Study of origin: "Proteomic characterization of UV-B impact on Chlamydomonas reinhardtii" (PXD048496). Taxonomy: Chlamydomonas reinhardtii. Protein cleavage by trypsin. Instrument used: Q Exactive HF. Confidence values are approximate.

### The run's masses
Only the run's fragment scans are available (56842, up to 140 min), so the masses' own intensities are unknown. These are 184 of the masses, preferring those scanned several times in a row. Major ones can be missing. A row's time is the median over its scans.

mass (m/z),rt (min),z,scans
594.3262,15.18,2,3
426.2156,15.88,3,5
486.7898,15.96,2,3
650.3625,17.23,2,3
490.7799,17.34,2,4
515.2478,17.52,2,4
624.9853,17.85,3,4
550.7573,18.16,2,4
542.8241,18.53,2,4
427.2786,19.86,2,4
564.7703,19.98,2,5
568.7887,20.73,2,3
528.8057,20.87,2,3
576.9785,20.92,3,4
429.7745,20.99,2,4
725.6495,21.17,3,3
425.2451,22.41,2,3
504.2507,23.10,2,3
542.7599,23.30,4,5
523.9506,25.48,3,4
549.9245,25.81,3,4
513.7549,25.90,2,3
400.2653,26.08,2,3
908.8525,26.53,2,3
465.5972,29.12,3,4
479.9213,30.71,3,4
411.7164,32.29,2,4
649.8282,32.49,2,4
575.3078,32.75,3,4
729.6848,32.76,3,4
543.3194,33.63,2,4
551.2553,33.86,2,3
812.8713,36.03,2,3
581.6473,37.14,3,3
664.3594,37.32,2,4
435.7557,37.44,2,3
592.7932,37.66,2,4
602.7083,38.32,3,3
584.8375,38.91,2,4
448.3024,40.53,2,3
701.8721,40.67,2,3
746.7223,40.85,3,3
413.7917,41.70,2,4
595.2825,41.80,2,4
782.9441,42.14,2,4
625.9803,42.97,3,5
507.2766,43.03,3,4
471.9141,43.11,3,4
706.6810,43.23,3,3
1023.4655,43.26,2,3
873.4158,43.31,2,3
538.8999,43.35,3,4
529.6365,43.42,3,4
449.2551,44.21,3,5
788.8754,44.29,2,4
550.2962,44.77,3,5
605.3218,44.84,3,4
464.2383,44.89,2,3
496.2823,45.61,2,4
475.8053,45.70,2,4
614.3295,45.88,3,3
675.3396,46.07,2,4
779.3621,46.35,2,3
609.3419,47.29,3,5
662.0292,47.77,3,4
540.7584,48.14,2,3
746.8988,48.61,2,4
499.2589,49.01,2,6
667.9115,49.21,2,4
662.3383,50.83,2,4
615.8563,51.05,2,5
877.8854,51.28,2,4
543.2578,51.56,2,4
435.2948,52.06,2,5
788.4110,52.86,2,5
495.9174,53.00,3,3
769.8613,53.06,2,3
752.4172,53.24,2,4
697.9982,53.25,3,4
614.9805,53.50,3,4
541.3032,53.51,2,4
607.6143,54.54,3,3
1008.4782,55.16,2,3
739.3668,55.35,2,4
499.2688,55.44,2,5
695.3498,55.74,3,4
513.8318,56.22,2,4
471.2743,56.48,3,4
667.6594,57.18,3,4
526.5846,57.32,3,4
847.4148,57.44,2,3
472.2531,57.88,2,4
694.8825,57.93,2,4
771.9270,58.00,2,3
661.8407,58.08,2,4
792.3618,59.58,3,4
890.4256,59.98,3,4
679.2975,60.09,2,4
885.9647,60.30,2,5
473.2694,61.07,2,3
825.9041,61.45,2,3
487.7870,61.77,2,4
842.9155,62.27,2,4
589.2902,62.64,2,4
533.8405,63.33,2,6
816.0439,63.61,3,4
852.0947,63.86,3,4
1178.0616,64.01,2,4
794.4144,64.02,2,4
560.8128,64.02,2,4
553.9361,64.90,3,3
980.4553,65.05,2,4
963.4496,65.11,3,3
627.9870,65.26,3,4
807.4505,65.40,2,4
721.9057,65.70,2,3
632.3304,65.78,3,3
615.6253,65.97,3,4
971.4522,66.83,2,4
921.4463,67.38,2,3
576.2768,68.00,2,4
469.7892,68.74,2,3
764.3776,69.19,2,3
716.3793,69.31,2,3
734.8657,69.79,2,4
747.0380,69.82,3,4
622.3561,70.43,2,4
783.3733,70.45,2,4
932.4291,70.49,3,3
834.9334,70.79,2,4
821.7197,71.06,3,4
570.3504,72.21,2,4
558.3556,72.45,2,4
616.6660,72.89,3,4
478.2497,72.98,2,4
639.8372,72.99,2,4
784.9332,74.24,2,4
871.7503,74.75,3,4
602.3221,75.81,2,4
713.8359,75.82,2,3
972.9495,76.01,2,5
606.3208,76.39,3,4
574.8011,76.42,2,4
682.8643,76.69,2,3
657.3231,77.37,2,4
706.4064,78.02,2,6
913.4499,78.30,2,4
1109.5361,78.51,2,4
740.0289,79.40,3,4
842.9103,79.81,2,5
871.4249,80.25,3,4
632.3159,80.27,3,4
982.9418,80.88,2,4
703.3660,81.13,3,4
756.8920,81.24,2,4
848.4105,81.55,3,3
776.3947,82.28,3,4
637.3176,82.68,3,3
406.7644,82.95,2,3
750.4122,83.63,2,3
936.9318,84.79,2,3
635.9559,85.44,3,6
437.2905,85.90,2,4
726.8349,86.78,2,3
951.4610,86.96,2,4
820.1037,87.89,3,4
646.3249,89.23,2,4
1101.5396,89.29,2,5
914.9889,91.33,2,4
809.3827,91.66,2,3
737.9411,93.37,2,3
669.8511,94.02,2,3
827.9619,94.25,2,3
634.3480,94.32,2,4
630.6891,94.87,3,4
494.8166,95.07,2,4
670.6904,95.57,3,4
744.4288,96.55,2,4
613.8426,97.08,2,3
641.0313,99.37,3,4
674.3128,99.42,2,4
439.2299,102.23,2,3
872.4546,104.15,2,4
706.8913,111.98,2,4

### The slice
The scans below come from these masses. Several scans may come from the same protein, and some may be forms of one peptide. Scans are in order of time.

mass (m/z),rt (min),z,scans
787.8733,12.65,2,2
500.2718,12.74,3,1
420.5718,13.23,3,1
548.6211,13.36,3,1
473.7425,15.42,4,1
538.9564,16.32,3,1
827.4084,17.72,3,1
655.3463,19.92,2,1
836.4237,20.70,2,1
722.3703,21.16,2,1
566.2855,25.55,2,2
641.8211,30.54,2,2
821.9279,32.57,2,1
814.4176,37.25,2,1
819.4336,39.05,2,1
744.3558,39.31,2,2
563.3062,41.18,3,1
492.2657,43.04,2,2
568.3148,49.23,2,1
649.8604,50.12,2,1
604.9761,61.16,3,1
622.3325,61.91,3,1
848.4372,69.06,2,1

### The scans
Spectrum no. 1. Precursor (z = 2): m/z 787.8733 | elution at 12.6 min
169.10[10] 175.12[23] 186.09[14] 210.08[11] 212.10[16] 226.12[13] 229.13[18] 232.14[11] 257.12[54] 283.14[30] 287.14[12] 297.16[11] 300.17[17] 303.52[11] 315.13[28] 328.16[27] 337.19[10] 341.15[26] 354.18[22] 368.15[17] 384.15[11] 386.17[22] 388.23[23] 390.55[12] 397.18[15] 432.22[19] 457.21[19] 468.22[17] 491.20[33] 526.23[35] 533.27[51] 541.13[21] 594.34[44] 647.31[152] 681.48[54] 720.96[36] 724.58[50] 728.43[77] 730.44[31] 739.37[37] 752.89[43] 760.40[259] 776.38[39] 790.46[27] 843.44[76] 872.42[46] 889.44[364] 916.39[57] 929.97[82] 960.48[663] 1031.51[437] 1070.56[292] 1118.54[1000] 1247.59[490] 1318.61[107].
What each peak is: 1118.54 [y10]; 960.48 [y8]; 1247.59 [y11]; 1031.51 [y9]; 889.44 [y7]; 760.40 [y6]; 647.31 [y5]; 1318.61 [y12]; 257.12 [b4]; 533.27 [y4]; 872.42 [y7-NH3]; 526.23 [b7-H2O]; 315.13 [int(GGAE)]; 328.16 [b5]; 175.12 [y1]; 432.22 [y3]; 457.21 [b6]; 229.13 [a4]; 300.17 [a5]; 186.09 [int(AGG)]; 287.14 [y2-NH3]
Sequence: AAGGAESAAELNTQER
Assignment confidence: secure
Also possible: nothing close
Source protein: Sas10 C-terminal domain-containing protein (CHLRE_09g394399v5, A0A2K3DEF5)

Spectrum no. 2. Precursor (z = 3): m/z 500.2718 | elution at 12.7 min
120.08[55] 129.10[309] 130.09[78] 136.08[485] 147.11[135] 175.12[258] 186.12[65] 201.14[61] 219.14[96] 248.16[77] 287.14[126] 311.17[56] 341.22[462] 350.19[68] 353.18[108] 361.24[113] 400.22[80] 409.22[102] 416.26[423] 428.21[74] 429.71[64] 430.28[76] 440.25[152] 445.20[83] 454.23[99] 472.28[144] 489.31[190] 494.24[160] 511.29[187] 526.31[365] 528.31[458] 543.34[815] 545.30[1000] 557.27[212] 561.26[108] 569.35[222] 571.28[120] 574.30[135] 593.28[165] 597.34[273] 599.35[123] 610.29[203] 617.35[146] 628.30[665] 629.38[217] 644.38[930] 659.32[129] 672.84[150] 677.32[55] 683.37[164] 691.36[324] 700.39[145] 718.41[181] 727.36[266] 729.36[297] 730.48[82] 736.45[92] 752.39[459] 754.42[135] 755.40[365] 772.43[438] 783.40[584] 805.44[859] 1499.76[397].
What each peak is: 545.30 [y5]; 644.38 [y6]; 628.30 [b8]; 772.43 [y7]; 416.26 [y4]; 755.40 [y7-NH3]; 727.36 [b9]; 175.12 [y1]; 610.29 [b8-H2O]; 754.42 [y7-H2O]; 571.28 [b7]; 186.12 [b2]
Sequence: GKEAGAGGVQVEAVAR
Assignment confidence: secure
Also possible: nothing close
Source protein: Sas10 C-terminal domain-containing protein (CHLRE_09g394399v5, A0A2K3DEF5)

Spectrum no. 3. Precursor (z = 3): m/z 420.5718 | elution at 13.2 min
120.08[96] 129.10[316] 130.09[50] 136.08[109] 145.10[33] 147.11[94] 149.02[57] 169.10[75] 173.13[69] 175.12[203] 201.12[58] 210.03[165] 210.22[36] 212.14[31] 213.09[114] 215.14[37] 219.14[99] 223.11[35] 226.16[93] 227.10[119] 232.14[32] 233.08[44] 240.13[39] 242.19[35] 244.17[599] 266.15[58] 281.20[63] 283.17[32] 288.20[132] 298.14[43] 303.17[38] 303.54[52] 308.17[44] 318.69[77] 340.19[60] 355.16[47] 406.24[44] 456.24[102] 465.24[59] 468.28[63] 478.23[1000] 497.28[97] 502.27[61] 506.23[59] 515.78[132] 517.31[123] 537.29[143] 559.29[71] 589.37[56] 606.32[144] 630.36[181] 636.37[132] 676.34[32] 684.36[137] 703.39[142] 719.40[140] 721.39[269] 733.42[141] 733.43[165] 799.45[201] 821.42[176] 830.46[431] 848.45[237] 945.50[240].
What each peak is: 478.23 [int(PPAPD)]; 244.17 [y2]; 129.10 [y1-H2O]; 721.39 [y7]; 606.32 [y6-H2O]; 733.42 [b7]; 636.37 [b6]; 456.24 [y4]; 147.11 [y1]; 226.16 [y2-H2O]; 318.69 [b6^2+]; 169.10 [b2]; 468.28 [int(PELK)]; 340.19 [int(PEL)]; 266.15 [int(PPA)]; 130.09 [y1-NH3]; 298.14 [b3]
Sequence: APELKPPAPDPK
Assignment confidence: secure
Also possible: nothing close
Source protein: Sas10 C-terminal domain-containing protein (CHLRE_09g394399v5, A0A2K3DEF5)

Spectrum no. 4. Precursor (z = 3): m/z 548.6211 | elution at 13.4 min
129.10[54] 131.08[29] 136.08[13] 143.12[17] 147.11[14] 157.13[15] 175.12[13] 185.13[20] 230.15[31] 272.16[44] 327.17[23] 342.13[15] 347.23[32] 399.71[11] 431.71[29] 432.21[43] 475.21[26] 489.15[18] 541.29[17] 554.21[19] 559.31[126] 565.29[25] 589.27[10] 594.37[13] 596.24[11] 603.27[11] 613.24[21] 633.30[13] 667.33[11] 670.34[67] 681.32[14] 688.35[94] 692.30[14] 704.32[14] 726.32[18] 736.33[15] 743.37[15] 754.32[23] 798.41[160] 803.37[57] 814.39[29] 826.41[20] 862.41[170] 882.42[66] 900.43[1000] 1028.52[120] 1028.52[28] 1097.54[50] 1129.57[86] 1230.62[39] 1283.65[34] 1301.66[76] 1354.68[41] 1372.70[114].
What each peak is: 900.43 [y8]; 559.31 [y5]; 1372.70 [y13]; 688.35 [y6]; 1129.57 [y10]; 1301.66 [y12]; 670.34 [y6-H2O]; 882.42 [y8-H2O]; 803.37 [y7]; 129.10 [y1-H2O]; 272.16 [b3]; 1354.68 [y13-H2O]; 1230.62 [y11]; 1283.65 [y12-H2O]; 347.23 [y3]; 230.15 [int(TK)]; 131.08 [a2]; 1028.52 [y9]; 565.29 [y10^2+]; 185.13 [int(AL)]; 554.21 [int(PDEPD)]; 541.29 [y5-H2O]; 157.13 [int(AL-CO)]; 342.13 [int(PDE)]; 147.11 [y1]
Sequence: SALAATTKPDEPDSLK
Assignment confidence: secure
Also possible: nothing close
Source protein: Uncharacterized protein (CHLRE_13g569250v5, A0A2K3CZI4)

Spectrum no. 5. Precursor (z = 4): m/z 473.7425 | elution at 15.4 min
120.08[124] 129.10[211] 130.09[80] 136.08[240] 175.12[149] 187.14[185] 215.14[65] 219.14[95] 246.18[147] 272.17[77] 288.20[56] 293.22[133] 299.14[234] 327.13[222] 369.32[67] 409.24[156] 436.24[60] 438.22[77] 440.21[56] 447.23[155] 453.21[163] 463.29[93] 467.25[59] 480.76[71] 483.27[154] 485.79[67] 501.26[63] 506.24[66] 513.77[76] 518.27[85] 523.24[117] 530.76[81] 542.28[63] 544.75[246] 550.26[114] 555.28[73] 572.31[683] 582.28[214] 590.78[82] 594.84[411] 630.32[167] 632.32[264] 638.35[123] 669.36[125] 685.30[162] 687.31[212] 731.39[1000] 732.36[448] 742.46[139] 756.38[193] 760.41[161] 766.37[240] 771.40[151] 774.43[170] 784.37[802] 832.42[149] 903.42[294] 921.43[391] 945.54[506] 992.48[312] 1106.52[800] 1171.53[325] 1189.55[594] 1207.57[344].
What each peak is: 784.37 [b7]; 1106.52 [b10]; 572.31 [y4]; 1189.55 [b11-H2O]; 921.43 [b8]; 1207.57 [b11]; 992.48 [b9]; 903.42 [b8-H2O]; 544.75 [b10-H2O^2+]; 766.37 [b7-H2O]; 136.08 [Y immonium]; 299.14 [int(YY-CO)]; 327.13 [int(YY)]; 129.10 [y1-H2O]; 756.38 [a7]; 187.14 [int(TL-CO)]; 685.30 [b6]; 409.24 [y3]; 246.18 [y2]; 130.09 [y1-NH3]; 555.28 [y4-NH3]; 215.14 [int(TL)]; 436.24 [b4-H2O]; 440.21 [int(LYY)]
Sequence: ERPAC[+57.0215]AVHANTLYYVK
Assignment confidence: secure
Also possible: nothing close
Source protein: Coatomer subunit alpha (CHLRE_13g565850v5, A0A2K3CZA0)

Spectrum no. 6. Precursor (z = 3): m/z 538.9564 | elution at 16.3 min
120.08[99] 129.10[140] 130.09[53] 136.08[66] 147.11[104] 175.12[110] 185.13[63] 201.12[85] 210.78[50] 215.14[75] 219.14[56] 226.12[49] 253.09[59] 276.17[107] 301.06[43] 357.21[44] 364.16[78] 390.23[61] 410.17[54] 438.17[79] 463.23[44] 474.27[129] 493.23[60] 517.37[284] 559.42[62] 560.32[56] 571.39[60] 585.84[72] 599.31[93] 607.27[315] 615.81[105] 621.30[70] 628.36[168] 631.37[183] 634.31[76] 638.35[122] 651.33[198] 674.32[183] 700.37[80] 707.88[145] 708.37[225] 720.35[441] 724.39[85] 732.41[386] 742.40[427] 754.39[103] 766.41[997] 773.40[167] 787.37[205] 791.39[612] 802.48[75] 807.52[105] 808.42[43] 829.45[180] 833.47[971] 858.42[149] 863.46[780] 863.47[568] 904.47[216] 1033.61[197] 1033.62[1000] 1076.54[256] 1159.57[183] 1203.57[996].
What each peak is: 742.40 [y7]; 651.33 [y12^2+]; 1159.57 [y10]; 628.36 [y6]; 707.88 [y13^2+]; 129.10 [y1-H2O]; 615.81 [y11^2+]; 147.11 [y1]; 724.39 [y7-H2O]; 201.12 [b2]; 130.09 [y1-NH3]
Sequence: TVLAAC[+57.0215]EKNPVDAVK
Assignment confidence: probable
Also possible: nothing close
Source protein: Coatomer subunit alpha (CHLRE_13g565850v5, A0A2K3CZA0)

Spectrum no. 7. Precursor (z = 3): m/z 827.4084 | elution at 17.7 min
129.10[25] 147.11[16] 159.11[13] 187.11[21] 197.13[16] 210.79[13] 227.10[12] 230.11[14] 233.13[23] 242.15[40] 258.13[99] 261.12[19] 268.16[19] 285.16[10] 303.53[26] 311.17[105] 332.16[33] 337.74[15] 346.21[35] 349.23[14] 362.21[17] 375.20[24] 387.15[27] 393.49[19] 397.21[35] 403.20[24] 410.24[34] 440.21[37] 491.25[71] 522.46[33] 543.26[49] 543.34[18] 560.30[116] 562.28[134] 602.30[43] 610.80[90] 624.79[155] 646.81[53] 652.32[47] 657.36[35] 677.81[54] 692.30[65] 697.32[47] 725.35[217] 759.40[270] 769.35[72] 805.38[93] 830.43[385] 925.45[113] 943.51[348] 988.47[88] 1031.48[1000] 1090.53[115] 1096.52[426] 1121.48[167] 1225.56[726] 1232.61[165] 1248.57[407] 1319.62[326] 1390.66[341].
What each peak is: 1248.57 [b11]; 830.43 [y8]; 943.51 [y9]; 1390.66 [b13]; 1319.62 [b12]; 759.40 [y7]; 1232.61 [y12]; 624.79 [b11^2+]; 560.30 [y5]; 988.47 [b9]; 769.35 [b14^2+]; 543.26 [b10^2+]; 346.21 [y3]; 397.21 [b4-NH3]; 332.16 [int(AM[+15.9949]L)]; 129.10 [y1-H2O]; 403.20 [int(AAM[+15.9949]L)]; 147.11 [y1]
Sequence: VKADRDESSPYAAM[+15.9949]LAAQDVAQK
Assignment confidence: secure
Also possible: nothing close
Source protein: Small ribosomal subunit protein uS11 (RPS14, P46295)
Likely interfering peptide: AAVSVEGNSIYAEQSK (2+), giving 242.15 [b3]; 562.28 [y5]; 725.35 [y6]; 925.45 [y8]; 1096.52 [y10]; 1225.56 [y11]

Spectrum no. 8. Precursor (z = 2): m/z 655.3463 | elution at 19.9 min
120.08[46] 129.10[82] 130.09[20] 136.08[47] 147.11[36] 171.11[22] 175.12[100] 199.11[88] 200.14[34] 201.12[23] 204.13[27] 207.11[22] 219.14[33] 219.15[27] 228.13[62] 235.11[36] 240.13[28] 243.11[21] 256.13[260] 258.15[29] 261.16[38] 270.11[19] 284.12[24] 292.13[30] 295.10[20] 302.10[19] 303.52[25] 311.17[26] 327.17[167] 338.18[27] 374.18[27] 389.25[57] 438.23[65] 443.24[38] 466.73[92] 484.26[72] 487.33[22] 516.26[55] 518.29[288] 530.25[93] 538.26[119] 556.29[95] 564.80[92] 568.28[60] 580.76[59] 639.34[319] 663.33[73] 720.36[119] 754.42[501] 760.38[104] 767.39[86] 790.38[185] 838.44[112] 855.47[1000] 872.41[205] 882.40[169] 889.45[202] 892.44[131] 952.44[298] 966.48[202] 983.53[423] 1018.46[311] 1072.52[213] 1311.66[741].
What each peak is: 855.47 [y7]; 754.42 [y6]; 983.53 [y8]; 518.29 [y4]; 256.13 [b3]; 327.17 [b4]; 538.26 [b6-H2O]; 838.44 [y7-NH3]; 175.12 [y1]; 199.11 [b2]; 228.13 [a3]; 568.28 [b11^2+]; 389.25 [y3]; 338.18 [int(TVH)]; 201.12 [int(TV)]; 171.11 [a2]
Sequence: [+27.9949]-LGGAQTVHETIR
Assignment confidence: probable
Also possible: nothing close
Source protein: Coatomer subunit alpha (CHLRE_13g565850v5, A0A2K3CZA0)

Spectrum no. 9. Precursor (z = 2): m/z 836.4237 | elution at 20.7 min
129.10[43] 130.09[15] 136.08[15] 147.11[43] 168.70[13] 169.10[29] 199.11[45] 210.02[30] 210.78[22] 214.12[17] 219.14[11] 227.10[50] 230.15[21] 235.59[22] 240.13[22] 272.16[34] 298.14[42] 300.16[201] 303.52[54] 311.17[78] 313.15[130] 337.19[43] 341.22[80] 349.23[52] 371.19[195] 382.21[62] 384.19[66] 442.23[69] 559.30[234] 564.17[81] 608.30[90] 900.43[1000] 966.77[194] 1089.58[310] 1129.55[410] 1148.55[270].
What each peak is: 900.43 [y8]; 1129.55 [y10]; 559.30 [y5]; 300.16 [b3]; 371.19 [b4]; 442.23 [b5]; 227.10 [int(EP)]; 199.11 [int(EP-CO)]; 129.10 [y1-H2O]; 147.11 [y1]; 272.16 [a3]; 230.15 [int(TK)]; 130.09 [y1-NH3]
Sequence: [+27.9949]-SALAATTKPDEPDSLK
Assignment confidence: uncertain
Also possible: nothing close
Source protein: Uncharacterized protein (CHLRE_13g569250v5, A0A2K3CZI4), if the peptide is right

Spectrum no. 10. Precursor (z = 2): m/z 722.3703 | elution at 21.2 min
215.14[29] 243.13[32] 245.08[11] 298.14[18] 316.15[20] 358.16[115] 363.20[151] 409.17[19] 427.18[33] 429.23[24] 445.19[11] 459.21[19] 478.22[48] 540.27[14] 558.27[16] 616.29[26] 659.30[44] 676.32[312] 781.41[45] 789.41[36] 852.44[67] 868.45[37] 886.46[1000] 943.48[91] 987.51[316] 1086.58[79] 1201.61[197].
What each peak is: 886.46 [y8]; 987.51 [y9]; 676.32 [y6]; 1201.61 [y11]; 363.20 [y3]; 358.16 [b3]; 1086.58 [y10]; 478.22 [y4]; 659.30 [y6-NH3]; 868.45 [y8-H2O]; 789.41 [y7]; 243.13 [b2]; 215.14 [a2]; 316.15 [int(DVT)]; 298.14 [int(DVT-H2O)]; 558.27 [b5]; 540.27 [b5-H2O]; 245.08 [int(ED)]; 445.19 [int(EDVT)]
Sequence: IEDVTPIPTDSTR
Assignment confidence: secure
Also possible: nothing close
Source protein: Small ribosomal subunit protein uS11 (RPS14, P46295)

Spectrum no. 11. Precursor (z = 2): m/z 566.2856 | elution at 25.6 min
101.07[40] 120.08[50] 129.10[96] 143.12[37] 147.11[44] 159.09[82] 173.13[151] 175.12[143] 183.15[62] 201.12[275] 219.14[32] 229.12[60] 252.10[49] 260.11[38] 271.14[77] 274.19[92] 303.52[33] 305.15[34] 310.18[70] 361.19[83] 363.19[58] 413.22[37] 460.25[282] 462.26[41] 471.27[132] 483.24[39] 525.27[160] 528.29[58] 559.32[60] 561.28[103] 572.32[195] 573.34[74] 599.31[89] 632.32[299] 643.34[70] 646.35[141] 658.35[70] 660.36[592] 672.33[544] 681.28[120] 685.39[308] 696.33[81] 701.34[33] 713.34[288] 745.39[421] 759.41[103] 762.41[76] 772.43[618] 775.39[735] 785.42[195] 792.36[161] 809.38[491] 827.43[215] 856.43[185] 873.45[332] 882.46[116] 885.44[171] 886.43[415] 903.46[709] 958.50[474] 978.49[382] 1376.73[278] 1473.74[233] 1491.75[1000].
What each peak is: 775.39 [y7]; 903.46 [y8]; 660.36 [y6]; 886.43 [y8-NH3]; 460.25 [y4]; 201.12 [a2]; 885.44 [y8-H2O]; 175.12 [y1]; 274.19 [y2]; 573.34 [y5]; 643.34 [y6-NH3]; 229.12 [b2]; 101.07 [Q immonium]
Sequence: DLQDSLGEVR
Assignment confidence: secure
Also possible: nothing close
Source protein: Sas10 C-terminal domain-containing protein (CHLRE_09g394399v5, A0A2K3DEF5)

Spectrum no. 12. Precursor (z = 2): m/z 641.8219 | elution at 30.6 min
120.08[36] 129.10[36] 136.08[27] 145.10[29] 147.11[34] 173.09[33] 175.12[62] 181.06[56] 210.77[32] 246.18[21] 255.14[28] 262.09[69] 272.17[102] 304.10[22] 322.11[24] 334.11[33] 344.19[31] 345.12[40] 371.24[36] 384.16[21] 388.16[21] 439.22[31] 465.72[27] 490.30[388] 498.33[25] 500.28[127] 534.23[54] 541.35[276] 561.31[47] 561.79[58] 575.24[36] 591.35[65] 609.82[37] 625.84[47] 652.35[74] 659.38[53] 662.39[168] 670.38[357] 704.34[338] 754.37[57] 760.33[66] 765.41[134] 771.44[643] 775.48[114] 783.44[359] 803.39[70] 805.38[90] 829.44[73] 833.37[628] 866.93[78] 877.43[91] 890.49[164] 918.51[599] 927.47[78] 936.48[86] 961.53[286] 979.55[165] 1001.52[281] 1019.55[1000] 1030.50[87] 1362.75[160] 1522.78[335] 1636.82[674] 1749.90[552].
What each peak is: 490.30 [y4]; 961.53 [y9]; 662.39 [y6]; 890.49 [y8]; 775.48 [y7]; 591.35 [y5]; 609.82 [parent-CH4SO^2+]; 120.08 [F immonium]; 129.10 [y1-H2O]; 147.11 [y1]; 322.11 [b3]; 304.10 [b3-H2O]; 246.18 [y2]
Sequence: SSM[+15.9949]ADLATPFVK
Assignment confidence: probable
Also possible: nothing close
Source protein: Coatomer subunit alpha (CHLRE_13g565850v5, A0A2K3CZA0)

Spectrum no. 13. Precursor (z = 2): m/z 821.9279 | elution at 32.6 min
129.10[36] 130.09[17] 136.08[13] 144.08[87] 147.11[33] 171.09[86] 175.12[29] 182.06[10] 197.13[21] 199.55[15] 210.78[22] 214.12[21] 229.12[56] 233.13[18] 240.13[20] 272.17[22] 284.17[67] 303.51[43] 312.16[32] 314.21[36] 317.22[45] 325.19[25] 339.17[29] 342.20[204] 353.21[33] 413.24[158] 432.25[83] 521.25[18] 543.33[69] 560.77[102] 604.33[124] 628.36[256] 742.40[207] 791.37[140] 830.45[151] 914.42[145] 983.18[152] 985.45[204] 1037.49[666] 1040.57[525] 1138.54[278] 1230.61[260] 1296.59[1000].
Relative to scan 6, this peptide measures about 27.99 Da heavier. Recurring here: that scan's y1, y6 and y7. Moved by the same mass: that scan's b2 to 229.12.
What each peak is: 1230.61 [y11]; 628.36 [y6]; 742.40 [y7]; 342.20 [b3]; 413.24 [b4]; 432.25 [y4]; 229.12 [b2]; 317.22 [y3]; 314.21 [a3]; 129.10 [y1-H2O]; 147.11 [y1]; 130.09 [y1-NH3]
Sequence: [+27.9949]-TVLAAC[+57.0215]EKNPVDAVK
Assignment confidence: probable
Also possible: nothing close
Source protein: Coatomer subunit alpha (CHLRE_13g565850v5, A0A2K3CZA0)

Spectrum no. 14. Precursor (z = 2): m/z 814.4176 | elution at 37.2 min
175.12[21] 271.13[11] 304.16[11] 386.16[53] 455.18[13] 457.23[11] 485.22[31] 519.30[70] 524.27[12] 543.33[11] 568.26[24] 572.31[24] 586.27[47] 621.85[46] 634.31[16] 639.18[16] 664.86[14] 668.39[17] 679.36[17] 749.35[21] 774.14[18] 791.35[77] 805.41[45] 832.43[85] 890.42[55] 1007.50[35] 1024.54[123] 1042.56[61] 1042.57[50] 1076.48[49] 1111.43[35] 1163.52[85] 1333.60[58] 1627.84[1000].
What each peak is: 1627.84 [parent]; 1024.54 [y9-H2O]; 832.43 [y7]; 519.30 [y4]; 386.16 [b3]; 1042.57 [y9]; 586.27 [b5]; 621.85 [y11^2+]; 805.41 [parent-H2O^2+]; 485.22 [b4]; 572.31 [y10^2+]; 568.26 [b5-H2O]; 175.12 [y1]; 679.36 [y12^2+]; 524.27 [int(PIPTD)]; 457.23 [a4]; 271.13 [b2]
Sequence: [+27.9949]-IEDVTPIPTDSTRR
Assignment confidence: probable
Also possible: nothing close
Source protein: Small ribosomal subunit protein uS11 (RPS14, P46295)

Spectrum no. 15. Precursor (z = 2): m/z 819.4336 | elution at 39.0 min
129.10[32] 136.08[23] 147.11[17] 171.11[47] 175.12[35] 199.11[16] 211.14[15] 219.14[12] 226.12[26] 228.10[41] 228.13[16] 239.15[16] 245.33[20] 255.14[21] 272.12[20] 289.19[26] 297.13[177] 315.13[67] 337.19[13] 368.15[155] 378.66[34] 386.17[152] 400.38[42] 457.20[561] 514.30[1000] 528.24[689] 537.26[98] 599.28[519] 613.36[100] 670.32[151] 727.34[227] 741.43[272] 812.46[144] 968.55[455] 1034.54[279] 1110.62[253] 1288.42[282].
What each peak is: 514.30 [y6]; 528.24 [b7]; 457.20 [b6]; 599.28 [b8]; 968.55 [y12]; 741.43 [y9]; 1110.62 [y14]; 727.34 [b10]; 368.15 [b5-H2O]; 386.17 [b5]; 670.32 [b9]; 812.46 [y10]; 613.36 [y7]; 315.13 [b4]; 171.11 [int(VA)]; 228.10 [b3]; 129.10 [y1-H2O]; 289.19 [y3]; 226.12 [int(PGA)]; 147.11 [y1]; 228.13 [int(AGV)]
Sequence: [+27.9949]-GAASAAAAAGVAGAVPGAAAK
Assignment confidence: probable
Also possible: nothing close
Source protein: Coatomer subunit alpha (CHLRE_13g565850v5, A0A2K3CZA0)

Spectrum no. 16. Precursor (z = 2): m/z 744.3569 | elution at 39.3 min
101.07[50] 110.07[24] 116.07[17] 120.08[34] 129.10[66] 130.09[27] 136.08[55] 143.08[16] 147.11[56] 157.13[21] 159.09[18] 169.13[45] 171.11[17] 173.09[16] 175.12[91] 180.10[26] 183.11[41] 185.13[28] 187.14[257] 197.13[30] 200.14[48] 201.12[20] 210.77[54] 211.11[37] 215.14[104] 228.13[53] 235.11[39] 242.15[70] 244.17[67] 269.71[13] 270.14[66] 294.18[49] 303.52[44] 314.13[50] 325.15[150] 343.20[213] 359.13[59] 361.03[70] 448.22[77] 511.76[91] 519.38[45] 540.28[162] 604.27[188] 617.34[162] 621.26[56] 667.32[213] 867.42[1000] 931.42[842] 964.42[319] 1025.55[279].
What each peak is: 867.42 [b8-NH3]; 931.42 [y7]; 187.14 [a2]; 343.20 [b3]; 604.27 [y4]; 540.28 [y4-CH4SO]; 215.14 [b2]; 242.15 [int(IQ)]; 129.10 [y1-H2O]; 147.11 [y1]; 136.08 [Y immonium]; 228.13 [int(QV)]; 101.07 [Q immonium]; 314.13 [int(DPT)]; 294.18 [y2]; 200.14 [int(QV-CO)]; 120.08 [F immonium]; 197.13 [b2-H2O]; 130.09 [y1-NH3]
Sequence: TIQVDPTEYM[+15.9949]FK
Assignment confidence: secure
Also possible: nothing close
Source protein: Coatomer subunit alpha (CHLRE_13g565850v5, A0A2K3CZA0)

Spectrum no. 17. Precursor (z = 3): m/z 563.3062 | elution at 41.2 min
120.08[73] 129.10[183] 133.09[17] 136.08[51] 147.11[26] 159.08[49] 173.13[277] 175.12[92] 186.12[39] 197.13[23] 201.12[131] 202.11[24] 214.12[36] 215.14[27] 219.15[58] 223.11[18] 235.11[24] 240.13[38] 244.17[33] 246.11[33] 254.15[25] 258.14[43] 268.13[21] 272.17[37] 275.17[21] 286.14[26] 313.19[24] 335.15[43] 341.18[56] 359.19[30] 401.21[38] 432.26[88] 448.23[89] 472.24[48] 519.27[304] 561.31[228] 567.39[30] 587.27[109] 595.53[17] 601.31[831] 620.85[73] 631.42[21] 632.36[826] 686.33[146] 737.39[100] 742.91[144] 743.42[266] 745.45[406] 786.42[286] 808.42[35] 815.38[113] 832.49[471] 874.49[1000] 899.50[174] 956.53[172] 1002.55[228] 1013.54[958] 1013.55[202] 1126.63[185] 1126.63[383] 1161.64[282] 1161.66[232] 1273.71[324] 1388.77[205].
What each peak is: 874.49 [y7]; 632.36 [y5]; 745.45 [y6]; 519.27 [y4]; 686.33 [b6]; 587.27 [b5]; 175.12 [y1]; 448.23 [y3]; 620.85 [b11^2+]; 472.24 [b4]; 335.15 [y2]; 258.14 [b2]; 240.13 [b2-H2O]
Sequence: KEVDDVKELLAIC[+57.0215]R
Assignment confidence: secure
Also possible: nothing close
Source protein: Coatomer subunit alpha (CHLRE_13g565850v5, A0A2K3CZA0)

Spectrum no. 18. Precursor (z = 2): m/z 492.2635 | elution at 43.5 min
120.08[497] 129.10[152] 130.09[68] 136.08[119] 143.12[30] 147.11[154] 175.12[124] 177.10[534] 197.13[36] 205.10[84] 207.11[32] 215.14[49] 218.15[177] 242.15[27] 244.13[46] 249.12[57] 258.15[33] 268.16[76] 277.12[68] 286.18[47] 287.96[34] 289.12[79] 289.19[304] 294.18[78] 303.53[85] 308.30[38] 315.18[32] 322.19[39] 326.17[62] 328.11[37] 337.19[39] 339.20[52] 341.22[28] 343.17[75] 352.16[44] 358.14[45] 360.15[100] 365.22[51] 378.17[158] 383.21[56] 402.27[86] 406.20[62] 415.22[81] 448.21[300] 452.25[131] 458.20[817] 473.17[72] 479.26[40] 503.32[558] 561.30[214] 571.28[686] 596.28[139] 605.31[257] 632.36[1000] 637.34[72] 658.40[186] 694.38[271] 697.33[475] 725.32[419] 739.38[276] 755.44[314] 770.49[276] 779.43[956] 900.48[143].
What each peak is: 632.36 [y6]; 779.43 [y7]; 503.32 [y5]; 177.10 [a2]; 120.08 [F immonium]; 289.19 [y3]; 218.15 [y2]; 378.17 [int(FET)]; 147.11 [y1]; 129.10 [y1-H2O]; 360.15 [int(FET-H2O)]; 402.27 [y4]; 205.10 [b2]; 415.22 [int(ETLA)]; 130.09 [y1-NH3]; 352.16 [b3]
Sequence: GFFETLAAK
Assignment confidence: secure
Also possible: nothing close
Source protein: Coatomer subunit alpha (CHLRE_13g565850v5, A0A2K3CZA0)

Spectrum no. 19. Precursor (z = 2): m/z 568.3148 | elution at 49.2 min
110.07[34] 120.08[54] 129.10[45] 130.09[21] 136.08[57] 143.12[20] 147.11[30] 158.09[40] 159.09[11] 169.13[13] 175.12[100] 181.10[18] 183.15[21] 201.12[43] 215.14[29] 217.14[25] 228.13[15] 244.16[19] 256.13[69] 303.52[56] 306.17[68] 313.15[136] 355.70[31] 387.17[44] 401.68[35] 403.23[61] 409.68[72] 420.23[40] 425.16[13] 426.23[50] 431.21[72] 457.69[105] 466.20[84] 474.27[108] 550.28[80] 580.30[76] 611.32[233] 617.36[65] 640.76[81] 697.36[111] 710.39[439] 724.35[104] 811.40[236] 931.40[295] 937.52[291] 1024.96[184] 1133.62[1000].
What each peak is: 710.39 [y6]; 937.52 [y9]; 611.32 [y5]; 313.15 [b4]; 474.27 [y4]; 175.12 [y1]; 256.13 [b3]; 306.17 [y5^2+]; 403.23 [y3]; 426.23 [b5]; 158.09 [y1-NH3]; 110.07 [H immonium]; 355.70 [y6^2+]; 181.10 [b2-H2O]; 228.13 [a3]
Sequence: [+27.9949]-VAGGIVHALDR
Assignment confidence: probable
Also possible: nothing close
Source protein: Coatomer subunit alpha (CHLRE_13g565850v5, A0A2K3CZA0)

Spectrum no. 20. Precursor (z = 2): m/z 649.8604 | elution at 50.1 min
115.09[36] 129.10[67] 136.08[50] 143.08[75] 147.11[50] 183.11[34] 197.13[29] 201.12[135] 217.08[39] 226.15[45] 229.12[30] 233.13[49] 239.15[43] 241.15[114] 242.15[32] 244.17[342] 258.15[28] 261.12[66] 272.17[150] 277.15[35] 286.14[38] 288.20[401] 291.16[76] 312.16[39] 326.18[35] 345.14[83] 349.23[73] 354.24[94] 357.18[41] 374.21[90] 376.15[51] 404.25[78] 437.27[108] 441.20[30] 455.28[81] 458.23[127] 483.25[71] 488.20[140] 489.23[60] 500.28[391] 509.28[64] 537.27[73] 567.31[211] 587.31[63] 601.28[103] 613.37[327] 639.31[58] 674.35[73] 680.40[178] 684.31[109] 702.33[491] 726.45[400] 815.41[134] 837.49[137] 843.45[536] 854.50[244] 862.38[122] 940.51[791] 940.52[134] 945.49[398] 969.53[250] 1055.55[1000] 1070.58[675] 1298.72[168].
What each peak is: 1055.55 [b9]; 945.49 [y8]; 244.17 [y2]; 1298.72 [parent]; 241.15 [b2]; 437.27 [b4-H2O]; 354.24 [b3]; 455.28 [b4]; 129.10 [y1-H2O]; 147.11 [y1]; 226.15 [y2-H2O]; 357.18 [y6-H2O^2+]
Sequence: [+27.9949]-VLLTLDEKDPK
Assignment confidence: favoured
Also possible: nothing close
Source protein: Uncharacterized protein (CHLRE_08g359750v5, A8JGF8), if the peptide is right

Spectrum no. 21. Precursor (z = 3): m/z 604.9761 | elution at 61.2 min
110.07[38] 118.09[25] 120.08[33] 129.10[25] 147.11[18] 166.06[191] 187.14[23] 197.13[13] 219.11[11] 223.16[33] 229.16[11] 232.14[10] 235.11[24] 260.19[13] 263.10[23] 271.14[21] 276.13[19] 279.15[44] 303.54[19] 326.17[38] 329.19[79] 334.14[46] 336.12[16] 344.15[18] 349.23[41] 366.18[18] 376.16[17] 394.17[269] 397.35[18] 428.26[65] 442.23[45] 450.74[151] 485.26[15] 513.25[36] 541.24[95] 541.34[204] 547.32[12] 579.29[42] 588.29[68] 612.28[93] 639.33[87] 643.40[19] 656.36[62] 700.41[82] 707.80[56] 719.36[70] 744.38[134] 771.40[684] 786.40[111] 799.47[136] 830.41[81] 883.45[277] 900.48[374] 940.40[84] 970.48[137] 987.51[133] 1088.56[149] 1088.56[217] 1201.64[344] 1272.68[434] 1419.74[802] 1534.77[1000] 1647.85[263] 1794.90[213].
What each peak is: 1534.77 [y15]; 1419.74 [y14]; 1272.68 [y13]; 900.48 [y9]; 1201.64 [y12]; 883.45 [y9-NH3]; 394.17 [b3]; 1647.85 [y16]; 1088.56 [y11]; 166.06 [b1]; 450.74 [y9^2+]; 970.48 [y10-NH3]; 987.51 [y10]; 786.40 [y8-NH3]; 541.24 [b4]; 612.28 [b5]; 639.33 [y7-NH3]; 329.19 [y3]; 656.36 [y7]; 334.14 [int(DFA)]; 442.23 [y9-NH3^2+]; 279.15 [b2]; 579.29 [b10^2+]; 110.07 [H immonium]; 513.25 [a4]; 120.08 [F immonium]; 235.11 [int(DF-CO)]; 263.10 [int(DF)]; 366.18 [a3]; 376.16 [b3-H2O]; 485.26 [y10-H2O^2+]; 219.11 [int(FA)]; 232.14 [y2]
Sequence: [+27.9949]-HIDFALTSPFGGGRPGR
Assignment confidence: probable
Also possible: nothing close
Source protein: Uncharacterized protein (CHLRE_08g359750v5, A8JGF8)

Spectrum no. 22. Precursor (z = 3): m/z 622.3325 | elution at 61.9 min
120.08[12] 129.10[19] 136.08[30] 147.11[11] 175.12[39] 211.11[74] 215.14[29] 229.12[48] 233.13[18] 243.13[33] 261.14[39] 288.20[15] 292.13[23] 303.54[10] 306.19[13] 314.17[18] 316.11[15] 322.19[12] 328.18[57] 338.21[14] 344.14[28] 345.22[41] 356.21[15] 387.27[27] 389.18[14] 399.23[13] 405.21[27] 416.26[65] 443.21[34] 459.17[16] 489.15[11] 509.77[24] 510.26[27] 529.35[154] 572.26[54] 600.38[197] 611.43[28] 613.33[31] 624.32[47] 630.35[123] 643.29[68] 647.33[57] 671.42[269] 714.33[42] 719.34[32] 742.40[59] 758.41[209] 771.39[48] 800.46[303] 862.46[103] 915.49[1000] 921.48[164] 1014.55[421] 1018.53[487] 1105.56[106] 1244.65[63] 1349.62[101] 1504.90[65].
What each peak is: 1018.53 [y8]; 758.41 [y6]; 921.48 [y7]; 630.35 [y5]; 1105.56 [y9]; 328.18 [int(DVI)]; 647.33 [b5]; 175.12 [y1]; 243.13 [b2]; 613.33 [y5-NH3]; 136.08 [Y immonium]; 215.14 [a2]; 387.27 [y3]; 405.21 [int(LYQ)]; 509.77 [y8^2+]; 356.21 [b3]; 288.20 [y2]; 338.21 [b3-H2O]
Sequence: EILYQLSPYQQDVIR
Assignment confidence: secure
Also possible: nothing close
Source protein: Mitochondrial ubiquinol-cytochrome c oxidoreductase subunit 8 (CHLRE_03g156950v5, A8J7I9)

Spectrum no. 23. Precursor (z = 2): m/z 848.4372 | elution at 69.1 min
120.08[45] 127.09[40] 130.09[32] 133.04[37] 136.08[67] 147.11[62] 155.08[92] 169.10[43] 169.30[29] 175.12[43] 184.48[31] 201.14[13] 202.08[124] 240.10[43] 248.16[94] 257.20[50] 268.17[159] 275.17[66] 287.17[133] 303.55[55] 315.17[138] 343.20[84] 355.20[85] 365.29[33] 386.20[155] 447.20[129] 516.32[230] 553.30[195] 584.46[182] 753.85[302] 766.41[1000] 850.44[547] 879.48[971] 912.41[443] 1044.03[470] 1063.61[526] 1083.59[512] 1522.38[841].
What each peak is: 766.41 [y6]; 1063.61 [y9]; 516.32 [y4]; 386.20 [y3-NH3]; 315.17 [b4]; 287.17 [a4]; 202.08 [b3]; 343.20 [int(GTAI)]; 136.08 [Y immonium]; 275.17 [y2]; 147.11 [y1]; 133.04 [C(cam) immonium]; 130.09 [y1-NH3]
Sequence: SGGLC[+57.0215]GTAIISYLQQK
Assignment confidence: secure
Also possible: nothing close
Source protein: Coatomer subunit alpha (CHLRE_13g565850v5, A0A2K3CZA0)

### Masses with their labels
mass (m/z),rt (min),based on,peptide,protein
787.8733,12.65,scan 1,AAGGAESAAELNTQER,Sas10 C-terminal domain-containing protein (A0A2K3DEF5)
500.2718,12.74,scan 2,GKEAGAGGVQVEAVAR,Sas10 C-terminal domain-containing protein (A0A2K3DEF5)
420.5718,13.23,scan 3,APELKPPAPDPK,Sas10 C-terminal domain-containing protein (A0A2K3DEF5)
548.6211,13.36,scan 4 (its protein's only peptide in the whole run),SALAATTKPDEPDSLK,Uncharacterized protein (A0A2K3CZI4) (rests on one peptide)
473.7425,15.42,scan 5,ERPAC[+57.0215]AVHANTLYYVK,Coatomer subunit alpha (A0A2K3CZA0)
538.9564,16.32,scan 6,TVLAAC[+57.0215]EKNPVDAVK,Coatomer subunit alpha (A0A2K3CZA0)
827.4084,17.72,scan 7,VKADRDESSPYAAM[+15.9949]LAAQDVAQK,RPS14
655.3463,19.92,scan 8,[+27.9949]-LGGAQTVHETIR,Coatomer subunit alpha (A0A2K3CZA0)
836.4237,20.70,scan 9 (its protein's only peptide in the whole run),[+27.9949]-SALAATTKPDEPDSLK (only a guess),"Uncharacterized protein (A0A2K3CZI4), if the peptide is right (rests on one peptide)"
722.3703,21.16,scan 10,IEDVTPIPTDSTR,RPS14
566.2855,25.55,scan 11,DLQDSLGEVR,Sas10 C-terminal domain-containing protein (A0A2K3DEF5)
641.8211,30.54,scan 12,SSM[+15.9949]ADLATPFVK,Coatomer subunit alpha (A0A2K3CZA0)
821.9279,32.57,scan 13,[+27.9949]-TVLAAC[+57.0215]EKNPVDAVK,Coatomer subunit alpha (A0A2K3CZA0)
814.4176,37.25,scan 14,[+27.9949]-IEDVTPIPTDSTRR,RPS14
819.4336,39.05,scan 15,[+27.9949]-GAASAAAAAGVAGAVPGAAAK,Coatomer subunit alpha (A0A2K3CZA0)
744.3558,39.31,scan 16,TIQVDPTEYM[+15.9949]FK,Coatomer subunit alpha (A0A2K3CZA0)
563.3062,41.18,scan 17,KEVDDVKELLAIC[+57.0215]R,Coatomer subunit alpha (A0A2K3CZA0)
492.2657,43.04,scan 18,GFFETLAAK,Coatomer subunit alpha (A0A2K3CZA0)
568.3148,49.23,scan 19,[+27.9949]-VAGGIVHALDR,Coatomer subunit alpha (A0A2K3CZA0)
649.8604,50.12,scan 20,[+27.9949]-VLLTLDEKDPK (uncertain),"Uncharacterized protein (A8JGF8), if the peptide is right"
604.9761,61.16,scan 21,[+27.9949]-HIDFALTSPFGGGRPGR,Uncharacterized protein (A8JGF8)
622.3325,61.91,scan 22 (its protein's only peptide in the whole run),EILYQLSPYQQDVIR,Mitochondrial ubiquinol-cytochrome c oxidoreductase subunit 8 (A8J7I9) (rests on one peptide)
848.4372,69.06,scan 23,SGGLC[+57.0215]GTAIISYLQQK,Coatomer subunit alpha (A0A2K3CZA0)

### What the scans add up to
- Scans 1, 2, 3 and 11: 4 peptides of Sas10 C-terminal domain-containing protein (CHLRE_09g394399v5, A0A2K3DEF5). These scans cover residues 232-247, 274-283, 461-476 and 706-717 of its 792 residues.
- Scans 5, 6, 8, 12, 13, 15, 16, 17, 18, 19 and 23: 10 peptides of Coatomer subunit alpha (CHLRE_13g565850v5, A0A2K3CZA0). These scans cover residues 322-337, 484-495, 521-532, 576-586, 592-603, 620-635, 817-846, 1068-1081 and 1163-1177 of its 1245 residues.
- Scans 7, 10 and 14: 3 peptides of Small ribosomal subunit protein uS11 (RPS14, P46295). These scans cover residues 64-86 and 131-144 of its 153 residues.